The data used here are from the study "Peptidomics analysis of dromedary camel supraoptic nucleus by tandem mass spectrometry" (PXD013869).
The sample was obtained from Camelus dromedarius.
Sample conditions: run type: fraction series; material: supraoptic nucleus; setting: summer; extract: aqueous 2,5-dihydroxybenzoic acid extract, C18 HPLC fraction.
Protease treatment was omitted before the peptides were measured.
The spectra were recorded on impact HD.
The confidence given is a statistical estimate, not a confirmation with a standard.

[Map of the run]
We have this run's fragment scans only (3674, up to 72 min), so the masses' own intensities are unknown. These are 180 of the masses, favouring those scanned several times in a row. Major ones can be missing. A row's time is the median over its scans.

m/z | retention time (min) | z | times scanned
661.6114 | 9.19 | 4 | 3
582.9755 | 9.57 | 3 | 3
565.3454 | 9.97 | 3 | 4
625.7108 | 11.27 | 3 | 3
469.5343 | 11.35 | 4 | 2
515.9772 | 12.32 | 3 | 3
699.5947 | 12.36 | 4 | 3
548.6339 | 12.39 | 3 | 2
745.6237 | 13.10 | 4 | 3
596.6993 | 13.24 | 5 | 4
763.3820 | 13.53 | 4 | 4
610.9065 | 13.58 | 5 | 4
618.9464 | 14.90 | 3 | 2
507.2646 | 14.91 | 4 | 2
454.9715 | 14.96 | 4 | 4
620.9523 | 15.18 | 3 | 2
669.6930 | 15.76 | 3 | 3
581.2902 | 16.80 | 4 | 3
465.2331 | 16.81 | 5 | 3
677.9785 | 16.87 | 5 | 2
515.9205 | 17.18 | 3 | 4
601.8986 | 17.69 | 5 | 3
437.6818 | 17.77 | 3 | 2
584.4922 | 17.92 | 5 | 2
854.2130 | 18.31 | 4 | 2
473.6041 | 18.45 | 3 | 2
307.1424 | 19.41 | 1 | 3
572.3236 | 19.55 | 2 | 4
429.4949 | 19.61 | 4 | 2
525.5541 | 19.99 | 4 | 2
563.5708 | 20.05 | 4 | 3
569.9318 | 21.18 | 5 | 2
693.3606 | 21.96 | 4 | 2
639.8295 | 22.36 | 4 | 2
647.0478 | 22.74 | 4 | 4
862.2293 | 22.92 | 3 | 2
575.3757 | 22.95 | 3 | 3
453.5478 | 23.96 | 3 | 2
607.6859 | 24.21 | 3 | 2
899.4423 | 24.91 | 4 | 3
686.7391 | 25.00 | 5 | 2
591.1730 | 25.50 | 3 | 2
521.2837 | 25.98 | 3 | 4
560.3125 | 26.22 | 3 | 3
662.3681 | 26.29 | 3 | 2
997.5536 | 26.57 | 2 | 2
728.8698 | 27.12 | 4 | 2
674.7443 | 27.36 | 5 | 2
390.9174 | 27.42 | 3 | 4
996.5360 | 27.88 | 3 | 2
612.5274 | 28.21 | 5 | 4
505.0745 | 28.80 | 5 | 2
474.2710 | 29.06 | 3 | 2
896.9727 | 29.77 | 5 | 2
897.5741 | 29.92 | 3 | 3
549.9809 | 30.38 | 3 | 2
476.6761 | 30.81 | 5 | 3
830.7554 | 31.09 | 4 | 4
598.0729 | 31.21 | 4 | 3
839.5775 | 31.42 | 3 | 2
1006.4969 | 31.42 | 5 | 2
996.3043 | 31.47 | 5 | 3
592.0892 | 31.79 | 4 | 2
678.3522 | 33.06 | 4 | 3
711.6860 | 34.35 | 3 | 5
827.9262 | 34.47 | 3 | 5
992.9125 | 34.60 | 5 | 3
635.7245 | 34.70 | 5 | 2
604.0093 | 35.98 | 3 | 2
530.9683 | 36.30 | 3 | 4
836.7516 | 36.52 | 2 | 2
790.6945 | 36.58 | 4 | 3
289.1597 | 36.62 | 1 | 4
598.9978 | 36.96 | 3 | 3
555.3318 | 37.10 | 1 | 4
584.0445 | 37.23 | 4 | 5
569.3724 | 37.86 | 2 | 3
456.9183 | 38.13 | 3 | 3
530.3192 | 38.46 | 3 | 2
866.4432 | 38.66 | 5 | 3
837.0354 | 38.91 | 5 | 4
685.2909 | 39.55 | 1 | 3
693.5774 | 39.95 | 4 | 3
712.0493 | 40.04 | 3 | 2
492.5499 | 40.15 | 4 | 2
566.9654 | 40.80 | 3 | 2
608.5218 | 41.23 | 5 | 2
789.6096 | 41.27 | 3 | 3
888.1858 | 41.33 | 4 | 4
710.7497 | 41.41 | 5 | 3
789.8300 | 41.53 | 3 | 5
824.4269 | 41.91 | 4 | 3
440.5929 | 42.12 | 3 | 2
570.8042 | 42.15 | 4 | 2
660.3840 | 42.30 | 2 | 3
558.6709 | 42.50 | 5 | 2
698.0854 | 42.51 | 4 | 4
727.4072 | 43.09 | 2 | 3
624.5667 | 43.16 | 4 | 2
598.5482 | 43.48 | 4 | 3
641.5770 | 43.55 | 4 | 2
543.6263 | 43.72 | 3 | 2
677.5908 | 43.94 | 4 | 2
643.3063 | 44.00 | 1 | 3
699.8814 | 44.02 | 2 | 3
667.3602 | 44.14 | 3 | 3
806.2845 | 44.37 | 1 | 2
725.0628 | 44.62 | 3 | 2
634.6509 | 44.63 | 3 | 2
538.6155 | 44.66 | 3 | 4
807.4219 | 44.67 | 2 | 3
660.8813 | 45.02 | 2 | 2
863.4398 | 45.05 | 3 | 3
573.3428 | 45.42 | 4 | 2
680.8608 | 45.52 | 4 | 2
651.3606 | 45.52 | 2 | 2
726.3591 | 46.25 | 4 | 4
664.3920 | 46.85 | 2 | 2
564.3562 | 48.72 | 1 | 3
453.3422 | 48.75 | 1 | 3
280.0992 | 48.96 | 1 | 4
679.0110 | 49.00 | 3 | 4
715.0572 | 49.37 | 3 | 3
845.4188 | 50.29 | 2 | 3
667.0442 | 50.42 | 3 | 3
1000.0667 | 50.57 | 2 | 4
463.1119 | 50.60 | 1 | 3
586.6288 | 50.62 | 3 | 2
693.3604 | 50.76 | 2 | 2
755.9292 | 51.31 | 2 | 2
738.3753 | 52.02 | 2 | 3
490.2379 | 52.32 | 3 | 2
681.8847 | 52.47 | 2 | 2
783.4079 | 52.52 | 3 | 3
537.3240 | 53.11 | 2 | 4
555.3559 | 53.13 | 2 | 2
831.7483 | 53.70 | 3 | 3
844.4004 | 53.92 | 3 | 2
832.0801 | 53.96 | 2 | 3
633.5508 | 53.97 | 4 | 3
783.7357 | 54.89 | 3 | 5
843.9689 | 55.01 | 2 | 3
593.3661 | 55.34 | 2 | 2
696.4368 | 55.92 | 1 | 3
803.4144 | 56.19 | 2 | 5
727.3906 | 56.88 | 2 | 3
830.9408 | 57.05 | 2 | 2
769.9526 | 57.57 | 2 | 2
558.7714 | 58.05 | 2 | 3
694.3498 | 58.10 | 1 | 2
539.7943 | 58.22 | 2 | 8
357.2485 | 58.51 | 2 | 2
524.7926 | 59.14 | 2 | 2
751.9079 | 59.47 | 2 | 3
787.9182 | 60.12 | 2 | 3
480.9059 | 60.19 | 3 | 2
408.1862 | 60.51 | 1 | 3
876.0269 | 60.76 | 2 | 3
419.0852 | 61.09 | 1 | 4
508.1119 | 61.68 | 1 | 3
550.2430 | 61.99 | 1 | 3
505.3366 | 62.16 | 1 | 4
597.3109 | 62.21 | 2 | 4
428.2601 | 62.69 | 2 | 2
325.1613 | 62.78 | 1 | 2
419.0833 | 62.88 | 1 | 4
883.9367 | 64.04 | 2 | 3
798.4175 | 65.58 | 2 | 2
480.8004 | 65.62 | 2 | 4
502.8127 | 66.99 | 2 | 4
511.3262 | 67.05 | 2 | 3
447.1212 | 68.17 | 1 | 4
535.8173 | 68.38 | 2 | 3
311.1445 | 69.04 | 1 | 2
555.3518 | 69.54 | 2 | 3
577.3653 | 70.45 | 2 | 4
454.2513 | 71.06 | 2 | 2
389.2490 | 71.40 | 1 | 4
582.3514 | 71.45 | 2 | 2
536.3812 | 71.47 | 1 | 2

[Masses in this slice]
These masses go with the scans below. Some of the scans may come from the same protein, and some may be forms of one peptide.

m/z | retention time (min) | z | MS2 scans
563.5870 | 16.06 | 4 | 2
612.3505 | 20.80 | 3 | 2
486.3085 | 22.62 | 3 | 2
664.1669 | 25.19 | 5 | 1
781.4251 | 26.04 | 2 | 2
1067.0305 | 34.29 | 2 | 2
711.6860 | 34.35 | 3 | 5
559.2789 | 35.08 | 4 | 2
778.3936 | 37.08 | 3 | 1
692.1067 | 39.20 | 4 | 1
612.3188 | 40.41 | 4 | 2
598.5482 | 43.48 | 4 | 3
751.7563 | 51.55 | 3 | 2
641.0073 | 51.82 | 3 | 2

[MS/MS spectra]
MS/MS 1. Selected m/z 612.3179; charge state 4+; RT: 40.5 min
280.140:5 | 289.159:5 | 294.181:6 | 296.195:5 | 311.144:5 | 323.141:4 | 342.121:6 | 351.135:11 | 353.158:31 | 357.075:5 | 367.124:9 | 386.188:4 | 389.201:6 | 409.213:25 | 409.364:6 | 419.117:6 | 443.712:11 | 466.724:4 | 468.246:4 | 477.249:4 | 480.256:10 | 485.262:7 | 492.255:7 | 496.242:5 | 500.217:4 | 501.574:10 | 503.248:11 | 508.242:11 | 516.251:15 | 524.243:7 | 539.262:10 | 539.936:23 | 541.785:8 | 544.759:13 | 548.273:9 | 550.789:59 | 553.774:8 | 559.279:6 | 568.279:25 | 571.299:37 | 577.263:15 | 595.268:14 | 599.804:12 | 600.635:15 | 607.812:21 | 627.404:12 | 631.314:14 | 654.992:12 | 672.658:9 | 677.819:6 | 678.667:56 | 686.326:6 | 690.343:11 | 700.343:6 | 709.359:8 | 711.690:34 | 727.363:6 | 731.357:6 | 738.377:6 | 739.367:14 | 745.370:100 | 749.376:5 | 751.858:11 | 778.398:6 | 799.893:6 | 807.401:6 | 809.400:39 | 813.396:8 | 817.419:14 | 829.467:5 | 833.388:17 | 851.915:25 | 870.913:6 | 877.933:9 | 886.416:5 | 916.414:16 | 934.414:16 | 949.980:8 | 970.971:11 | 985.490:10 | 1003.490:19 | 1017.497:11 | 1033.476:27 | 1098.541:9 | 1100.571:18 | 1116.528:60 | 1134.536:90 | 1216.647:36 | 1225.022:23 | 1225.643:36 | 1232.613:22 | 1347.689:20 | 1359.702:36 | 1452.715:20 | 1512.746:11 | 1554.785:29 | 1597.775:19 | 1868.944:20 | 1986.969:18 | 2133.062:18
Putative peptide: LVTVAAHHPGDFTPSVHASLDKF
Confidence in the match: very high, 99%
From: Hemoglobin subunit alpha (HBA, P63106) (or a close relative)
Assignments: 294.181 = y2, 409.213 = y3, 817.419 = y7, 1100.571 = y10, 550.789 = y10++, 809.400 = y15++, 539.936 = y15+++, 877.933 = y16++, 631.314 = y17+++, 654.992 = y18+++, 1017.497 = y19++, 678.667 = y19+++, 2133.062 = y20, 711.690 = y20+++, 745.370 = y21+++, 559.279 = y21++++, 778.398 = y22+++, 829.467 = b8, 541.785 = y10-H2O++, 751.858 = y14-H2O++, 296.195 = b3-H2O, 1512.746 = b15-H2O, 607.812 = prec-H2O++++, 280.140 = internal-AAH, 492.255 = internal-PSVHA

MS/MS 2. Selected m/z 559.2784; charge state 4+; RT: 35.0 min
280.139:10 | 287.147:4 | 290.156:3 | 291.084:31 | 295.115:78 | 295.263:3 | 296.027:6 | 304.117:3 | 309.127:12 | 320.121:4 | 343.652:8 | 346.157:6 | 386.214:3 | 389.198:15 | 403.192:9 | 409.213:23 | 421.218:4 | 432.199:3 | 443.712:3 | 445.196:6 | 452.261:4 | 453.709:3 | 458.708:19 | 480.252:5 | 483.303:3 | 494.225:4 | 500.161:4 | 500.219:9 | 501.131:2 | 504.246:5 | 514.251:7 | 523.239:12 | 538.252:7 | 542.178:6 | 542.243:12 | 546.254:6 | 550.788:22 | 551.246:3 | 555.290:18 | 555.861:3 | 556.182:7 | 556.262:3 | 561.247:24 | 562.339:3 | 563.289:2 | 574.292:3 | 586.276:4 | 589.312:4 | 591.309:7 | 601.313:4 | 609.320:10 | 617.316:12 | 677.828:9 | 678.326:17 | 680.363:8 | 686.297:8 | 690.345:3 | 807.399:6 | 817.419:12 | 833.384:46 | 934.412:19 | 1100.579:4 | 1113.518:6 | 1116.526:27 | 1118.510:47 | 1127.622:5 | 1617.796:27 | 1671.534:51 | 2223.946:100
Compared with scan 1, this peptide measures about 212.16 Da lighter. Shared peaks include that scan's y3, y7, y10 and y10++. Shifted by that mass: that scan's b8 to 617.316 (b6 here).
Putative peptide: TVAAHHPGDFTPSVHASLDKF
Confidence in the match: very high, 99%
From: Hemoglobin subunit alpha (HBA, P63106) (or a close relative)
Assignments: 409.213 = y3, 609.320 = y5, 680.363 = y6, 817.419 = y7, 1100.579 = y10, 550.788 = y10++, 601.313 = y11++, 1617.796 = y15, 480.252 = b5, 617.316 = b6, 443.712 = b9++, 690.345 = b20+++, 591.309 = y5-H2O, 1116.526 = b11-H2O, 452.261 = a5

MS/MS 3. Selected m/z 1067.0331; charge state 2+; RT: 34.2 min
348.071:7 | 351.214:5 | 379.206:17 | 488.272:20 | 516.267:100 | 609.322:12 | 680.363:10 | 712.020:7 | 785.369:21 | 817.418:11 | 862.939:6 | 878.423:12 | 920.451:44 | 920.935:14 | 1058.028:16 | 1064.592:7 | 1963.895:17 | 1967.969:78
Relative to scan 2, the neutral mass is about 101.03 Da lighter. Shared peaks include scan 2's y5, y6 and y7.
Putative peptide: VAAHHPGDFTPSVHASLDKF
Confidence in the match: high, 90%
From: Hemoglobin subunit alpha (HBA, P63106) (or a close relative)
Assignments: 609.322 = y5, 680.363 = y6, 817.418 = y7, 379.206 = b4, 516.267 = b5, 785.369 = b8, 862.939 = b17++, 920.451 = b18++, 1967.969 = b19, 351.214 = a4, 488.272 = a5, 1058.028 = prec-H2O++

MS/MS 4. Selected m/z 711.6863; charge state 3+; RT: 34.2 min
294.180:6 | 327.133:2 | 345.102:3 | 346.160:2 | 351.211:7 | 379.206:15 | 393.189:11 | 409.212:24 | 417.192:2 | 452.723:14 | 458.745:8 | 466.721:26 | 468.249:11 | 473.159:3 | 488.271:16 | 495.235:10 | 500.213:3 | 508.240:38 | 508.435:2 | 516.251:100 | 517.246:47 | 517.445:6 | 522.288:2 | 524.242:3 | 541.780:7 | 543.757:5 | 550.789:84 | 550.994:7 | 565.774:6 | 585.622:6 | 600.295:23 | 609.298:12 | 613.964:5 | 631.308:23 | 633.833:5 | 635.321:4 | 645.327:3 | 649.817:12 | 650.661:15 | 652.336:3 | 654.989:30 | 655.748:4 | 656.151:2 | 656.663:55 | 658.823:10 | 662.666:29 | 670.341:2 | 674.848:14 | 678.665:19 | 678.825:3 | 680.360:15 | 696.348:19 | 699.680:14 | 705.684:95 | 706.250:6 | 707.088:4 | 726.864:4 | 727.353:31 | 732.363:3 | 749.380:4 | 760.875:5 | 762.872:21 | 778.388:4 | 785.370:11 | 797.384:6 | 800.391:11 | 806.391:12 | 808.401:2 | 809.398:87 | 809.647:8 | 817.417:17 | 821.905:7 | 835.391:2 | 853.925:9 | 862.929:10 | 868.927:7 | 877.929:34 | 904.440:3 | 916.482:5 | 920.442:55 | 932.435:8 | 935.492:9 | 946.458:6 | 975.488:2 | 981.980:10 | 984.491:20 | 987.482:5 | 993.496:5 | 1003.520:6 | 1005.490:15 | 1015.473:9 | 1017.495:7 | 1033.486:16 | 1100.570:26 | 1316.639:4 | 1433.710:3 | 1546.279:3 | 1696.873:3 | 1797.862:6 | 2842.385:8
Same neutral mass as scan 3, in a different charge state and at about the same time. Shared peaks include that scan's b4, b8, b17++, b18++, y6 and y7.
Putative peptide: VAAHHPGDFTPSVHASLDKF
Confidence in the match: very high, 99%
From: Hemoglobin subunit alpha (HBA, P63106) (or a close relative)
Assignments: 294.180 = y2, 409.212 = y3, 522.288 = y4, 680.360 = y6, 817.417 = y7, 916.482 = y8, 458.745 = y8++, 1003.520 = y9, 1100.570 = y10, 550.789 = y10++, 674.848 = y12++, 732.363 = y13++, 760.875 = y14++, 809.398 = y15++, 877.929 = y16++, 946.458 = y17++, 631.308 = y17+++, 981.980 = y18++, 654.989 = y18+++, 1017.495 = y19++, 678.665 = y19+++, 379.206 = b4, 670.341 = b7, 785.370 = b8, 393.189 = b8++, 932.435 = b9, 466.721 = b9++, 1033.486 = b10, 517.246 = b10++, 565.774 = b11++, 1316.639 = b13, 658.823 = b13++, 727.353 = b14++, 762.872 = b15++, 806.391 = b16++, 862.929 = b17++, 920.442 = b18++, 984.491 = b19++, 800.391 = y7-NH3, 541.780 = y10-H2O++, 868.927 = y16-H2O++, 652.336 = b7-H2O, 1015.473 = b10-H2O, 508.240 = b10-H2O++, 649.817 = b13-H2O++, 797.384 = b16-H2O++, 853.925 = b17-H2O++, 975.488 = b19-H2O++, 351.211 = a4, 904.440 = a9, 1005.490 = a10, 705.684 = prec-H2O+++, 346.160 = internal-AHH

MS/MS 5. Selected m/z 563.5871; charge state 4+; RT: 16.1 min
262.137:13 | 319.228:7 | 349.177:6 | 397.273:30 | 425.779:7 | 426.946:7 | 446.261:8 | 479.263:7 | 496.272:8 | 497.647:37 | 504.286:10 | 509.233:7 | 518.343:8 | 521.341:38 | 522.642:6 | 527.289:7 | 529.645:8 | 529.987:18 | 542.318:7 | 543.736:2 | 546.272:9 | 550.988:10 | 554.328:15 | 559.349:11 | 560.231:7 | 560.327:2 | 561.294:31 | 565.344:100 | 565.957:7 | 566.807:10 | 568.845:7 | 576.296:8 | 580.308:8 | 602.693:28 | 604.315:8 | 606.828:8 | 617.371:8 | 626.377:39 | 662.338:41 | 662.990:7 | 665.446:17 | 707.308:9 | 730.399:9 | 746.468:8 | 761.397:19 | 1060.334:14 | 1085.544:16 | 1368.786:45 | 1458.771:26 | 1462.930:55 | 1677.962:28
Putative peptide: AKRPVIKGGKGGKGGVVSEALKD
Confidence in the match: high, 90%
From: Large ribosomal subunit protein mL54 (Cadr_000025167, A0A5N4CLC4)
Assignments: 262.137 = y2, 446.261 = y4, 662.338 = y6, 761.397 = y7, 580.308 = y12++, 1458.771 = y16, 665.446 = b6, 397.273 = b7++, 425.779 = b8++, 518.343 = b10++, 497.647 = b16+++, 602.693 = b19+++, 626.377 = b20+++

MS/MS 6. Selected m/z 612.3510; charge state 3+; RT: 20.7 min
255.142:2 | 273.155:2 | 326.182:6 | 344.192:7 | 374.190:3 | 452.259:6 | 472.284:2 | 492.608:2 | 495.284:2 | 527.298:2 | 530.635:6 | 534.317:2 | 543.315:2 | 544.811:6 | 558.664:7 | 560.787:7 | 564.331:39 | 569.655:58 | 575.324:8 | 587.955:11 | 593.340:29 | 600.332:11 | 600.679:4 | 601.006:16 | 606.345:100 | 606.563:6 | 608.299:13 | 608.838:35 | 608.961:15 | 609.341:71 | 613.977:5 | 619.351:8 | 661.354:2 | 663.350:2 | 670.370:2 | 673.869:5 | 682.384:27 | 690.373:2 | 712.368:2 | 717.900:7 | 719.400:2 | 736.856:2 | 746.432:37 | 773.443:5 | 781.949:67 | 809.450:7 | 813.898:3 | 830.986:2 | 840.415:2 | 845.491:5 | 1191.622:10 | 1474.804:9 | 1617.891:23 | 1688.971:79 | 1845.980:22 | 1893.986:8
Putative peptide: GSKAKFAGRSFRNPLAK
Confidence in the match: very high, 99%
From: Enolase (Cadr_000013178, A0A5N4DC45)
Assignments: 845.491 = y7, 544.811 = y9++, 608.838 = y11++, 682.384 = y12++, 746.432 = y13++, 781.949 = y14++, 593.340 = y16+++, 273.155 = b3, 344.192 = b4, 472.284 = b5, 619.351 = b6, 452.259 = b9++, 1617.891 = b15, 809.450 = b15++, 564.331 = y10-H2O++, 600.332 = y11-NH3++, 673.869 = y12-NH3++, 1474.804 = y13-NH3, 773.443 = y14-NH3++, 255.142 = b3-H2O, 326.182 = b4-H2O, 606.345 = prec-H2O+++

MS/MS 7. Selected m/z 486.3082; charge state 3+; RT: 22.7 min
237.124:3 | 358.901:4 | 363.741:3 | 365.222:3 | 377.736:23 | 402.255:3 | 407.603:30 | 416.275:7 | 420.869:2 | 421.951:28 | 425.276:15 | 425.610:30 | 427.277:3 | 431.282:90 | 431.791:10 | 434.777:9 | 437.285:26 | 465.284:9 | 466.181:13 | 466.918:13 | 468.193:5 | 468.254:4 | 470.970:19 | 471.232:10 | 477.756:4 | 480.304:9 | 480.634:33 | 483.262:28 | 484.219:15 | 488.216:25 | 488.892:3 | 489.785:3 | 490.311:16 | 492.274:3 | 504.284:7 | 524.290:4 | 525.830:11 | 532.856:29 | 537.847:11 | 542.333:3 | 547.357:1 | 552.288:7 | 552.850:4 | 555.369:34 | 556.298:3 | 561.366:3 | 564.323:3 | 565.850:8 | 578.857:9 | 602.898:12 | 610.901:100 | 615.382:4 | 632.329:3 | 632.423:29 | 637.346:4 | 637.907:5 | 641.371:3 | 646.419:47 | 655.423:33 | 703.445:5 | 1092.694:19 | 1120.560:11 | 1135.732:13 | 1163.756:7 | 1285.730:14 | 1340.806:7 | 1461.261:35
Putative peptide: VARLSARPKLKAF
Confidence in the match: very high, 99%
From: Glutathione S-transferase (Cadr_000030392, A0A5N4BXT3)
Assignments: 237.124 = y2, 365.222 = y3, 703.445 = y6, 565.850 = y10++, 377.736 = b7++, 490.311 = b9++, 1092.694 = b10, 610.901 = b11++, 646.419 = b12++, 1340.806 = y12-NH3, 537.847 = b10-H2O++, 637.907 = b12-NH3++, 480.304 = prec-H2O+++, 480.634 = prec-NH3+++

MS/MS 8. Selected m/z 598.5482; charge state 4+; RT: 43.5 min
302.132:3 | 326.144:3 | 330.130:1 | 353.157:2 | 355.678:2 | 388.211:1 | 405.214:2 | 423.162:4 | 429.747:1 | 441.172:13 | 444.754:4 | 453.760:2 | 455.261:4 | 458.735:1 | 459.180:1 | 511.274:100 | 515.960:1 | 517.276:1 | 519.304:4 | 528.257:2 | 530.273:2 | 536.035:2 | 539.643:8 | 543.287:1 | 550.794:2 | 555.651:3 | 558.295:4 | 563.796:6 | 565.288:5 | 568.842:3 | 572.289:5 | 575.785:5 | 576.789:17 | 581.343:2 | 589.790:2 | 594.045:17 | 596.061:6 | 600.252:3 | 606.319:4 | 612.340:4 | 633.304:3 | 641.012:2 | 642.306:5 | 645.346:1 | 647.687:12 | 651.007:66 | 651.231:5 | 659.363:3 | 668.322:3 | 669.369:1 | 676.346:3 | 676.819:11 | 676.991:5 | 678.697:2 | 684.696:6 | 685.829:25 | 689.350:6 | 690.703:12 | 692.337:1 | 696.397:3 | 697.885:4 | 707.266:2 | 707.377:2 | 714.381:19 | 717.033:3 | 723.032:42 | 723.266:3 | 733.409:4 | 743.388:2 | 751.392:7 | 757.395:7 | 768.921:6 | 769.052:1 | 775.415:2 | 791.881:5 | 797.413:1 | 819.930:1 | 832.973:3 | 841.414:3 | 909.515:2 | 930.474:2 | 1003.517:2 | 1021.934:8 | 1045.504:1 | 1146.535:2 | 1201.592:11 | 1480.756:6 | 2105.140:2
Putative peptide: SHTDIRVPDFSDYRRAEVLD
Confidence in the match: high, 90%
From: Cytochrome b-c1 complex subunit Rieske, mitochondrial (Cadr_000011449, A0A5N4DV04)
Assignments: 429.747 = y7++, 511.274 = y8++, 791.881 = y13++, 528.257 = y13+++, 841.414 = y14++, 651.007 = y16+++, 689.350 = y17+++, 723.032 = y18+++, 576.789 = y19++++, 326.144 = b3, 441.172 = b4, 355.678 = b6++, 405.214 = b7++, 685.829 = b12++, 1003.517 = y8-H2O, 423.162 = b4-H2O, 692.337 = b6-H2O, 575.785 = b10-H2O++, 676.819 = b12-H2O++, 594.045 = prec-H2O++++

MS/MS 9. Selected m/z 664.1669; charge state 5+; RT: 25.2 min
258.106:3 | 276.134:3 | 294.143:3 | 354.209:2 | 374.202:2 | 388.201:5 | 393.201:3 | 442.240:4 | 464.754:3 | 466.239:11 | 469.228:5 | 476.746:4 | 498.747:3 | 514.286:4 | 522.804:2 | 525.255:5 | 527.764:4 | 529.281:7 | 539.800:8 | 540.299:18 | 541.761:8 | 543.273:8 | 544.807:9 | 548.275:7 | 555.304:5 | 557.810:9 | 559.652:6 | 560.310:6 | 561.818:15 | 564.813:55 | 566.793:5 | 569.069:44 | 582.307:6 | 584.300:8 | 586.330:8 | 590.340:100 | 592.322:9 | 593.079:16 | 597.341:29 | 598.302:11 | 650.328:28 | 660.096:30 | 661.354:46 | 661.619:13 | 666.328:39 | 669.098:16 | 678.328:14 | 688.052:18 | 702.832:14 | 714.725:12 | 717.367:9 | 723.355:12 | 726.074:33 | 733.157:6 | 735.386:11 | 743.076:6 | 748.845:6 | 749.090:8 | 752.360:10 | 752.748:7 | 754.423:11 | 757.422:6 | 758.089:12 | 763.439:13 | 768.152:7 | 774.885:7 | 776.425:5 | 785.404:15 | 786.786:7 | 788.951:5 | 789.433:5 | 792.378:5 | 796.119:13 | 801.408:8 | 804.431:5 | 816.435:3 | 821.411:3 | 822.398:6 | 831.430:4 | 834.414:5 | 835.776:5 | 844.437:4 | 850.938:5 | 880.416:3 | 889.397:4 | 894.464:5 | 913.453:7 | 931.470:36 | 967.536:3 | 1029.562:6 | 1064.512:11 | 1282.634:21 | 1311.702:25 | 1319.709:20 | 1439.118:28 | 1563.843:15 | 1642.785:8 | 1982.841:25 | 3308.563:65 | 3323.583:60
Putative peptide: no peptide assigned

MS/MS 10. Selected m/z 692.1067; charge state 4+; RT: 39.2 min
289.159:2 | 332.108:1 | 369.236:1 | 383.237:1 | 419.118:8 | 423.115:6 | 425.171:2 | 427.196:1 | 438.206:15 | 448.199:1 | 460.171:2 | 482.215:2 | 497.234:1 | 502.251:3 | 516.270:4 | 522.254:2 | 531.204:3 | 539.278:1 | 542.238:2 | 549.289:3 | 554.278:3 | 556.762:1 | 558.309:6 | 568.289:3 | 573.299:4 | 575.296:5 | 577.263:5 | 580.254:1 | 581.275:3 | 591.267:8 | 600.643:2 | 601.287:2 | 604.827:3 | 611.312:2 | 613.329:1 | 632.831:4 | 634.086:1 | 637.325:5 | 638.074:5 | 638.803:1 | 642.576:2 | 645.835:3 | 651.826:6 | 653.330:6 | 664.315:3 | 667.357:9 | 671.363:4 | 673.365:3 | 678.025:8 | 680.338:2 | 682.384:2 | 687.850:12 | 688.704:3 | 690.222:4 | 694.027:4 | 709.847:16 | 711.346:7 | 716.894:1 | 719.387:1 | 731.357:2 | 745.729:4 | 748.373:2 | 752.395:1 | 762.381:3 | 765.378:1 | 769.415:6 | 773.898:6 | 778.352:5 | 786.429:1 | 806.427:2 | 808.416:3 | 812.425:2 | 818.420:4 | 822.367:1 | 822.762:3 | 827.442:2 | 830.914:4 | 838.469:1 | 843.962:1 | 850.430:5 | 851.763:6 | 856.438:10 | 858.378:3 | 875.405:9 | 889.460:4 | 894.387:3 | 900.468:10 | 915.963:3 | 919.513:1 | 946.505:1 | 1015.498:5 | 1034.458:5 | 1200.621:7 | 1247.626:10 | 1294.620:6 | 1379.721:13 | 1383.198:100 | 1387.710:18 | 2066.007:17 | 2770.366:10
Putative peptide: TDDQAKYLGLNKNGPFKPNYYRY
Confidence in the match: high, 90%
From: Adenosylhomocysteinase (Cadr_000010874, A0A5N4DSP5)
Assignments: 664.315 = y4, 778.352 = y5, 875.405 = y6, 438.206 = y6++, 502.251 = y7++, 1247.626 = y9, 709.847 = y11++, 773.898 = y12++, 516.270 = y12+++, 830.914 = y13++, 554.278 = y13+++, 915.963 = y15++, 745.729 = y18+++, 769.415 = y19+++, 850.430 = y21+++, 332.108 = b3, 460.171 = b4, 531.204 = b5, 822.367 = b7, 731.357 = b13++, 808.416 = b15++, 539.278 = b15+++, 858.378 = y6-NH3, 765.378 = y12-NH3++, 601.287 = b11-H2O++, 687.850 = prec-NH3++++

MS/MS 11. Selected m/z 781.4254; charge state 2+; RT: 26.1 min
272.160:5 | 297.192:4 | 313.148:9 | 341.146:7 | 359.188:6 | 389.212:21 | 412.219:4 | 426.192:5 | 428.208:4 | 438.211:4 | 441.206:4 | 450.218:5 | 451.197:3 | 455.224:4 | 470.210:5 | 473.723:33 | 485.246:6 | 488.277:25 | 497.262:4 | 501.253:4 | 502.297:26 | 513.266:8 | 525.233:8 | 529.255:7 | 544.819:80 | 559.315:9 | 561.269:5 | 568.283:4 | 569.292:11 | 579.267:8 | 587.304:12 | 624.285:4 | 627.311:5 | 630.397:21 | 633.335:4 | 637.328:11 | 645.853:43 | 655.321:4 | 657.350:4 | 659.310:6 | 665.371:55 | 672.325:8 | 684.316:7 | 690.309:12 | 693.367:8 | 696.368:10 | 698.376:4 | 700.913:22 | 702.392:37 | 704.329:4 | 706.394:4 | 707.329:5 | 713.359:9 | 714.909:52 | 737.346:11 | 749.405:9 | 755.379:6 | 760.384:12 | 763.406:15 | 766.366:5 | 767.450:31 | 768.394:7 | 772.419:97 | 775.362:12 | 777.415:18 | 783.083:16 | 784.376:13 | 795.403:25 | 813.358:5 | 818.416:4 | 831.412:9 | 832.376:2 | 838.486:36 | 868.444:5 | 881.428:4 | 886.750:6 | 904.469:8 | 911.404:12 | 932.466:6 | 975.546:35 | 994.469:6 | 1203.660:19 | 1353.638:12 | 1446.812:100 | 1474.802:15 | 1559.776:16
Putative peptide: SALSDLHAHKLRVD
Confidence in the match: very high, 99%
From: Hemoglobin subunit alpha (HBA, P63106) (or a close relative)
Assignments: 389.212 = y3, 502.297 = y4, 630.397 = y5, 767.450 = y6, 838.486 = y7, 975.546 = y8, 488.277 = y8++, 544.819 = y9++, 1203.660 = y10, 645.853 = y11++, 702.392 = y12++, 1474.802 = y13, 272.160 = b3, 359.188 = b4, 587.304 = b6, 795.403 = b8, 932.466 = b9, 665.371 = b12++, 714.909 = b13++, 637.328 = y11-NH3++, 569.292 = b6-H2O, 706.394 = b13-NH3++, 772.419 = prec-H2O++

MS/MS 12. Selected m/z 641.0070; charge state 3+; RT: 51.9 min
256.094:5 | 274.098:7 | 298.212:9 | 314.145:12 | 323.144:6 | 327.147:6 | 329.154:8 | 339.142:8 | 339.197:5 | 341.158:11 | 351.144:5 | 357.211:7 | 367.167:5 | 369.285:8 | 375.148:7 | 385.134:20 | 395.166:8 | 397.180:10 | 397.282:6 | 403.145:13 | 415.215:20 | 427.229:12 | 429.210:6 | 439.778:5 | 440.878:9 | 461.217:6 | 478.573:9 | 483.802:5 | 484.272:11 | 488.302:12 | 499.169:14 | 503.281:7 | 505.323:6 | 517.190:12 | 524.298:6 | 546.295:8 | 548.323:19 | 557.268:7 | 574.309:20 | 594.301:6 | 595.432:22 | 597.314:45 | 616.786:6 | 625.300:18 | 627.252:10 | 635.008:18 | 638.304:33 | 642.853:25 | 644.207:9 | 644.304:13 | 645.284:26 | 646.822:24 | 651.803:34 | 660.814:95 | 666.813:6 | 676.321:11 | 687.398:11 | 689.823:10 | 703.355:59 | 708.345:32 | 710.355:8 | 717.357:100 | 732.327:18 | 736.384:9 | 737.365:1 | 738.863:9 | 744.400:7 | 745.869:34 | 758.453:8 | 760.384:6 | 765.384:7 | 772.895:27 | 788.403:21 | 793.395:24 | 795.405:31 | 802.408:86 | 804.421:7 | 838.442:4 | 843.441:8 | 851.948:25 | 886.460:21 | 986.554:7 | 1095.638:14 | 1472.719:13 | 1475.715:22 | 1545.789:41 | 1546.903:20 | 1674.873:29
Putative peptide: DGTENKSKFGANAILGVSL
Confidence in the match: very high, 99%
From: Enolase (Cadr_000013178, A0A5N4DC45)
Assignments: 488.302 = y5, 274.098 = b3, 403.145 = b4, 517.190 = b5, 645.284 = b6, 323.144 = b6++, 732.327 = b7, 625.300 = b12++, 660.814 = b13++, 717.357 = b14++, 802.408 = b16++, 851.948 = b17++, 357.211 = y4-H2O, 256.094 = b3-H2O, 385.134 = b4-H2O, 499.169 = b5-H2O, 314.145 = b6-H2O++, 616.786 = b12-NH3++, 651.803 = b13-H2O++, 708.345 = b14-H2O++, 765.384 = b15-NH3++, 793.395 = b16-H2O++, 843.441 = b17-NH3++, 886.460 = b18-H2O++, 635.008 = prec-H2O+++, 298.212 = internal-AIL

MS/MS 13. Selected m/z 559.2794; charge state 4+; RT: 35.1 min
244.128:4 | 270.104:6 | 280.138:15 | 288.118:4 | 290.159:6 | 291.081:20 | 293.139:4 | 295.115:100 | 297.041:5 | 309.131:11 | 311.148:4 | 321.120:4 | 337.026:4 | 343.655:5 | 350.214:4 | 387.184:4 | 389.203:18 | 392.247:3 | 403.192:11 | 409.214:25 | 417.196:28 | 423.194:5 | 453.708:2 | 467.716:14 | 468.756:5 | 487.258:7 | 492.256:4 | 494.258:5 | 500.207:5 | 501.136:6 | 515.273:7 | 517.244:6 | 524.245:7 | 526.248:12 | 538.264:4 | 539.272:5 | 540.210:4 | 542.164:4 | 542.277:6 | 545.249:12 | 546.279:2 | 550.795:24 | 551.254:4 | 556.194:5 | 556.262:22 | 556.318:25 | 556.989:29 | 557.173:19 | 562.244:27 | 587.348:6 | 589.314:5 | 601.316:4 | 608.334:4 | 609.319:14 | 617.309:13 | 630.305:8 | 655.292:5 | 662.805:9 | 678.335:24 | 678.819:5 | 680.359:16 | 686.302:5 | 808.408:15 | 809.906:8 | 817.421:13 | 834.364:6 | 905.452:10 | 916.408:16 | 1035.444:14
The same precursor as scan 2 and at about the same time. The peaks in common include scan 2's b6, y3, y5, y6, y7, y10++ and y11++.
Putative peptide: TVAAHHPGDFTPSVHASLDKF
Confidence in the match: high, 90%
From: Hemoglobin subunit alpha (HBA, P63106) (or a close relative)
Assignments: 409.214 = y3, 609.319 = y5, 680.359 = y6, 817.421 = y7, 550.795 = y10++, 601.316 = y11++, 617.309 = b6, 517.244 = b10++, 542.277 = y10-NH3++

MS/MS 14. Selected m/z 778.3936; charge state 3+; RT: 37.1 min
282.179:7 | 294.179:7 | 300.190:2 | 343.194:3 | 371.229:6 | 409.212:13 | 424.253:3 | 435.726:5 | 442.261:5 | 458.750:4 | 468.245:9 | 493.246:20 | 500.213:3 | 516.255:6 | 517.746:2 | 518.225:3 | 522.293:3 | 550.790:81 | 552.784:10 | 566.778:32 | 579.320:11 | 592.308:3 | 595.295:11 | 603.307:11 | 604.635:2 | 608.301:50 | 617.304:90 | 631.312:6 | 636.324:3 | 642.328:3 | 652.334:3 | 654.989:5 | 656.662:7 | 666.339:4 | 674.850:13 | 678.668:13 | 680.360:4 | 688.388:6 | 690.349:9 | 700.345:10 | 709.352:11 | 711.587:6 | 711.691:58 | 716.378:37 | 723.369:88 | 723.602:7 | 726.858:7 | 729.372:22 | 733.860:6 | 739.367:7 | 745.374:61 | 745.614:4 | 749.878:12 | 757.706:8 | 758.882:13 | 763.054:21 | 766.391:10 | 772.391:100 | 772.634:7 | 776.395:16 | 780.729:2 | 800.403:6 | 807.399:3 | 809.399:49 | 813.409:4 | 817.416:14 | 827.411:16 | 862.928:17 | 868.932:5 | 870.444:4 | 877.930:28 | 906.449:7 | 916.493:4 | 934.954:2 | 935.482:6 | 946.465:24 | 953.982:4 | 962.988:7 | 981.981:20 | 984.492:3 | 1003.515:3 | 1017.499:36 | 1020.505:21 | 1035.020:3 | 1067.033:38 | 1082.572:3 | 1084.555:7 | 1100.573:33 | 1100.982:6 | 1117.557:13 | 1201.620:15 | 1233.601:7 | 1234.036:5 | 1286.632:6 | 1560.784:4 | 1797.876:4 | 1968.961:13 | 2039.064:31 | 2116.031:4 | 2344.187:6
Against scan 13, this peptide measures about 99.07 Da heavier. Shared peaks include that scan's y3, y6, y7 and y10++. Shifted by that mass, divided by the ion's charge: scan 13's b6 to 716.378 (b7 here), b10++ to 566.778 (b11++ here).
Putative peptide: VTVAAHHPGDFTPSVHASLDKF
Confidence in the match: very high, 99%
From: Hemoglobin subunit alpha (HBA, P63106) (or a close relative)
Assignments: 294.179 = y2, 409.212 = y3, 522.293 = y4, 680.360 = y6, 817.416 = y7, 916.493 = y8, 458.750 = y8++, 1003.515 = y9, 1100.573 = y10, 550.790 = y10++, 1201.620 = y11, 674.850 = y12++, 809.399 = y15++, 877.930 = y16++, 946.465 = y17++, 981.981 = y18++, 1017.499 = y19++, 678.668 = y19+++, 1067.033 = y20++, 711.691 = y20+++, 1117.557 = y21++, 745.374 = y21+++, 300.190 = b3, 371.229 = b4, 442.261 = b5, 579.320 = b6, 716.378 = b7, 870.444 = b9, 435.726 = b9++, 493.246 = b10++, 566.778 = b11++, 1233.601 = b12, 617.304 = b12++, 709.352 = b14++, 758.882 = b15++, 827.411 = b16++, 862.928 = b17++, 906.449 = b18++, 962.988 = b19++, 1020.505 = b20++, 1084.555 = b21++, 592.308 = y5-NH3, 800.403 = y7-NH3, 1082.572 = y10-H2O, 666.339 = y12-NH3++, 723.369 = y13-H2O++, 868.932 = y16-H2O++, 2116.031 = y20-NH3, 282.179 = b3-H2O, 424.253 = b5-H2O, 608.301 = b12-H2O++, 700.345 = b14-H2O++, 749.878 = b15-H2O++, 953.982 = b19-H2O++, 688.388 = a7, 772.391 = prec-H2O+++, 518.225 = internal-PGDFT

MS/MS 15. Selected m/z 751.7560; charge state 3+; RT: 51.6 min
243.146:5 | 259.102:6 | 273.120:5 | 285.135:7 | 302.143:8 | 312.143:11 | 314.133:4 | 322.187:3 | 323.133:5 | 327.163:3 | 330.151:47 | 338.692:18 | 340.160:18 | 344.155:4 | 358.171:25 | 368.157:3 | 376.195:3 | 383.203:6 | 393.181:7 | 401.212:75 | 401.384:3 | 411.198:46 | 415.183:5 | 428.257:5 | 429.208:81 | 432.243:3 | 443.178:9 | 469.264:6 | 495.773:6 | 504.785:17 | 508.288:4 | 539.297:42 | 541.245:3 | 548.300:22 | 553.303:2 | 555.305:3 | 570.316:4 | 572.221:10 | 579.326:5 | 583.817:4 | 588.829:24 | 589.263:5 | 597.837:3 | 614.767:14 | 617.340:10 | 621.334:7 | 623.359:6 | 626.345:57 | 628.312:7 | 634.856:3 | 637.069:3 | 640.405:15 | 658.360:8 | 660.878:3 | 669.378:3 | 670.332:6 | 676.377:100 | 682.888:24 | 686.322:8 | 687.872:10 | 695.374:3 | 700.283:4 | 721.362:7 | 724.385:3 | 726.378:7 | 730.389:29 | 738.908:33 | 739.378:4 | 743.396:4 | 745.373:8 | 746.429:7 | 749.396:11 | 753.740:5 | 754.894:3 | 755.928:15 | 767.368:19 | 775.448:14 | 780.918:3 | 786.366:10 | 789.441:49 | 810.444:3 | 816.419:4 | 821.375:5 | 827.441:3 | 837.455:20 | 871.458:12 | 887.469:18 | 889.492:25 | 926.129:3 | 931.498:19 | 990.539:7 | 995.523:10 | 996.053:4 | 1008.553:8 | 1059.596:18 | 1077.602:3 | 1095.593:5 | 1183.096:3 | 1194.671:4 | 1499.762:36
Putative peptide: SGQAAGRPLVASVGLNVPASVRF
Confidence in the match: very high, 99%
From: Cytochrome b-c1 complex subunit Rieske, mitochondrial (Cadr_000011449, A0A5N4DV04)
Assignments: 322.187 = y2, 508.288 = y4, 579.326 = y5, 676.377 = y6, 338.692 = y6++, 775.448 = y7, 889.492 = y8, 1059.596 = y10, 623.359 = y12++, 273.120 = b3, 344.155 = b4, 628.312 = b7, 469.264 = b10++, 1008.553 = b11, 504.785 = b11++, 1095.593 = b12, 548.300 = b12++, 1194.671 = b13, 597.837 = b13++, 626.345 = b14++, 682.888 = b15++, 789.441 = b17++, 658.360 = y6-H2O, 990.539 = b11-H2O, 495.773 = b11-H2O++, 539.297 = b12-H2O++, 588.829 = b13-H2O++, 617.340 = b14-H2O++, 780.918 = b17-NH3++

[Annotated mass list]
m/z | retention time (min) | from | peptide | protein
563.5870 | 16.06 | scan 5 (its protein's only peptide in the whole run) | AKRPVIKGGKGGKGGVVSEALKD | Large ribosomal subunit protein mL54 (A0A5N4CLC4) (rests on one peptide)
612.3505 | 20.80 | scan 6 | GSKAKFAGRSFRNPLAK | Enolase (A0A5N4DC45)
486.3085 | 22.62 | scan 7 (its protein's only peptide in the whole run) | VARLSARPKLKAF | Glutathione S-transferase (A0A5N4BXT3) (rests on one peptide)
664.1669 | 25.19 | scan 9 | unassigned | -
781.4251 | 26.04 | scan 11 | SALSDLHAHKLRVD | HBA (or a close relative)
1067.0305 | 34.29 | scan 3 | VAAHHPGDFTPSVHASLDKF | HBA (or a close relative)
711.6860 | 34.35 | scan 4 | VAAHHPGDFTPSVHASLDKF | HBA (or a close relative)
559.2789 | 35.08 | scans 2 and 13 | TVAAHHPGDFTPSVHASLDKF | HBA (or a close relative)
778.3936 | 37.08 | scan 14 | VTVAAHHPGDFTPSVHASLDKF | HBA (or a close relative)
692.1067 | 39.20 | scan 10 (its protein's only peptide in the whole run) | TDDQAKYLGLNKNGPFKPNYYRY | Adenosylhomocysteinase (A0A5N4DSP5) (rests on one peptide)
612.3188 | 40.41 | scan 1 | LVTVAAHHPGDFTPSVHASLDKF | HBA (or a close relative)
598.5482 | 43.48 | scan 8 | SHTDIRVPDFSDYRRAEVLD | Cytochrome b-c1 complex subunit Rieske, mitochondrial (A0A5N4DV04)
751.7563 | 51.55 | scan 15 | SGQAAGRPLVASVGLNVPASVRF | Cytochrome b-c1 complex subunit Rieske, mitochondrial (A0A5N4DV04)
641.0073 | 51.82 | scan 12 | DGTENKSKFGANAILGVSL | Enolase (A0A5N4DC45)

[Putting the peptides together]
- Scans 1, 2, 3, 4, 11, 13 and 14: 5 peptides of Hemoglobin subunit alpha (HBA, P63106). These scans cover residues 81-94 and 106-128 of its 141 residues.
- Scans 6 and 12: 2 peptides of Enolase (Cadr_000013178, A0A5N4DC45). These scans cover residues 108-126 and 428-444 of its 444 residues.
- Scans 8 and 15: 2 peptides of Cytochrome b-c1 complex subunit Rieske, mitochondrial (Cadr_000011449, A0A5N4DV04). These scans cover residues 56-98 of its 274 residues.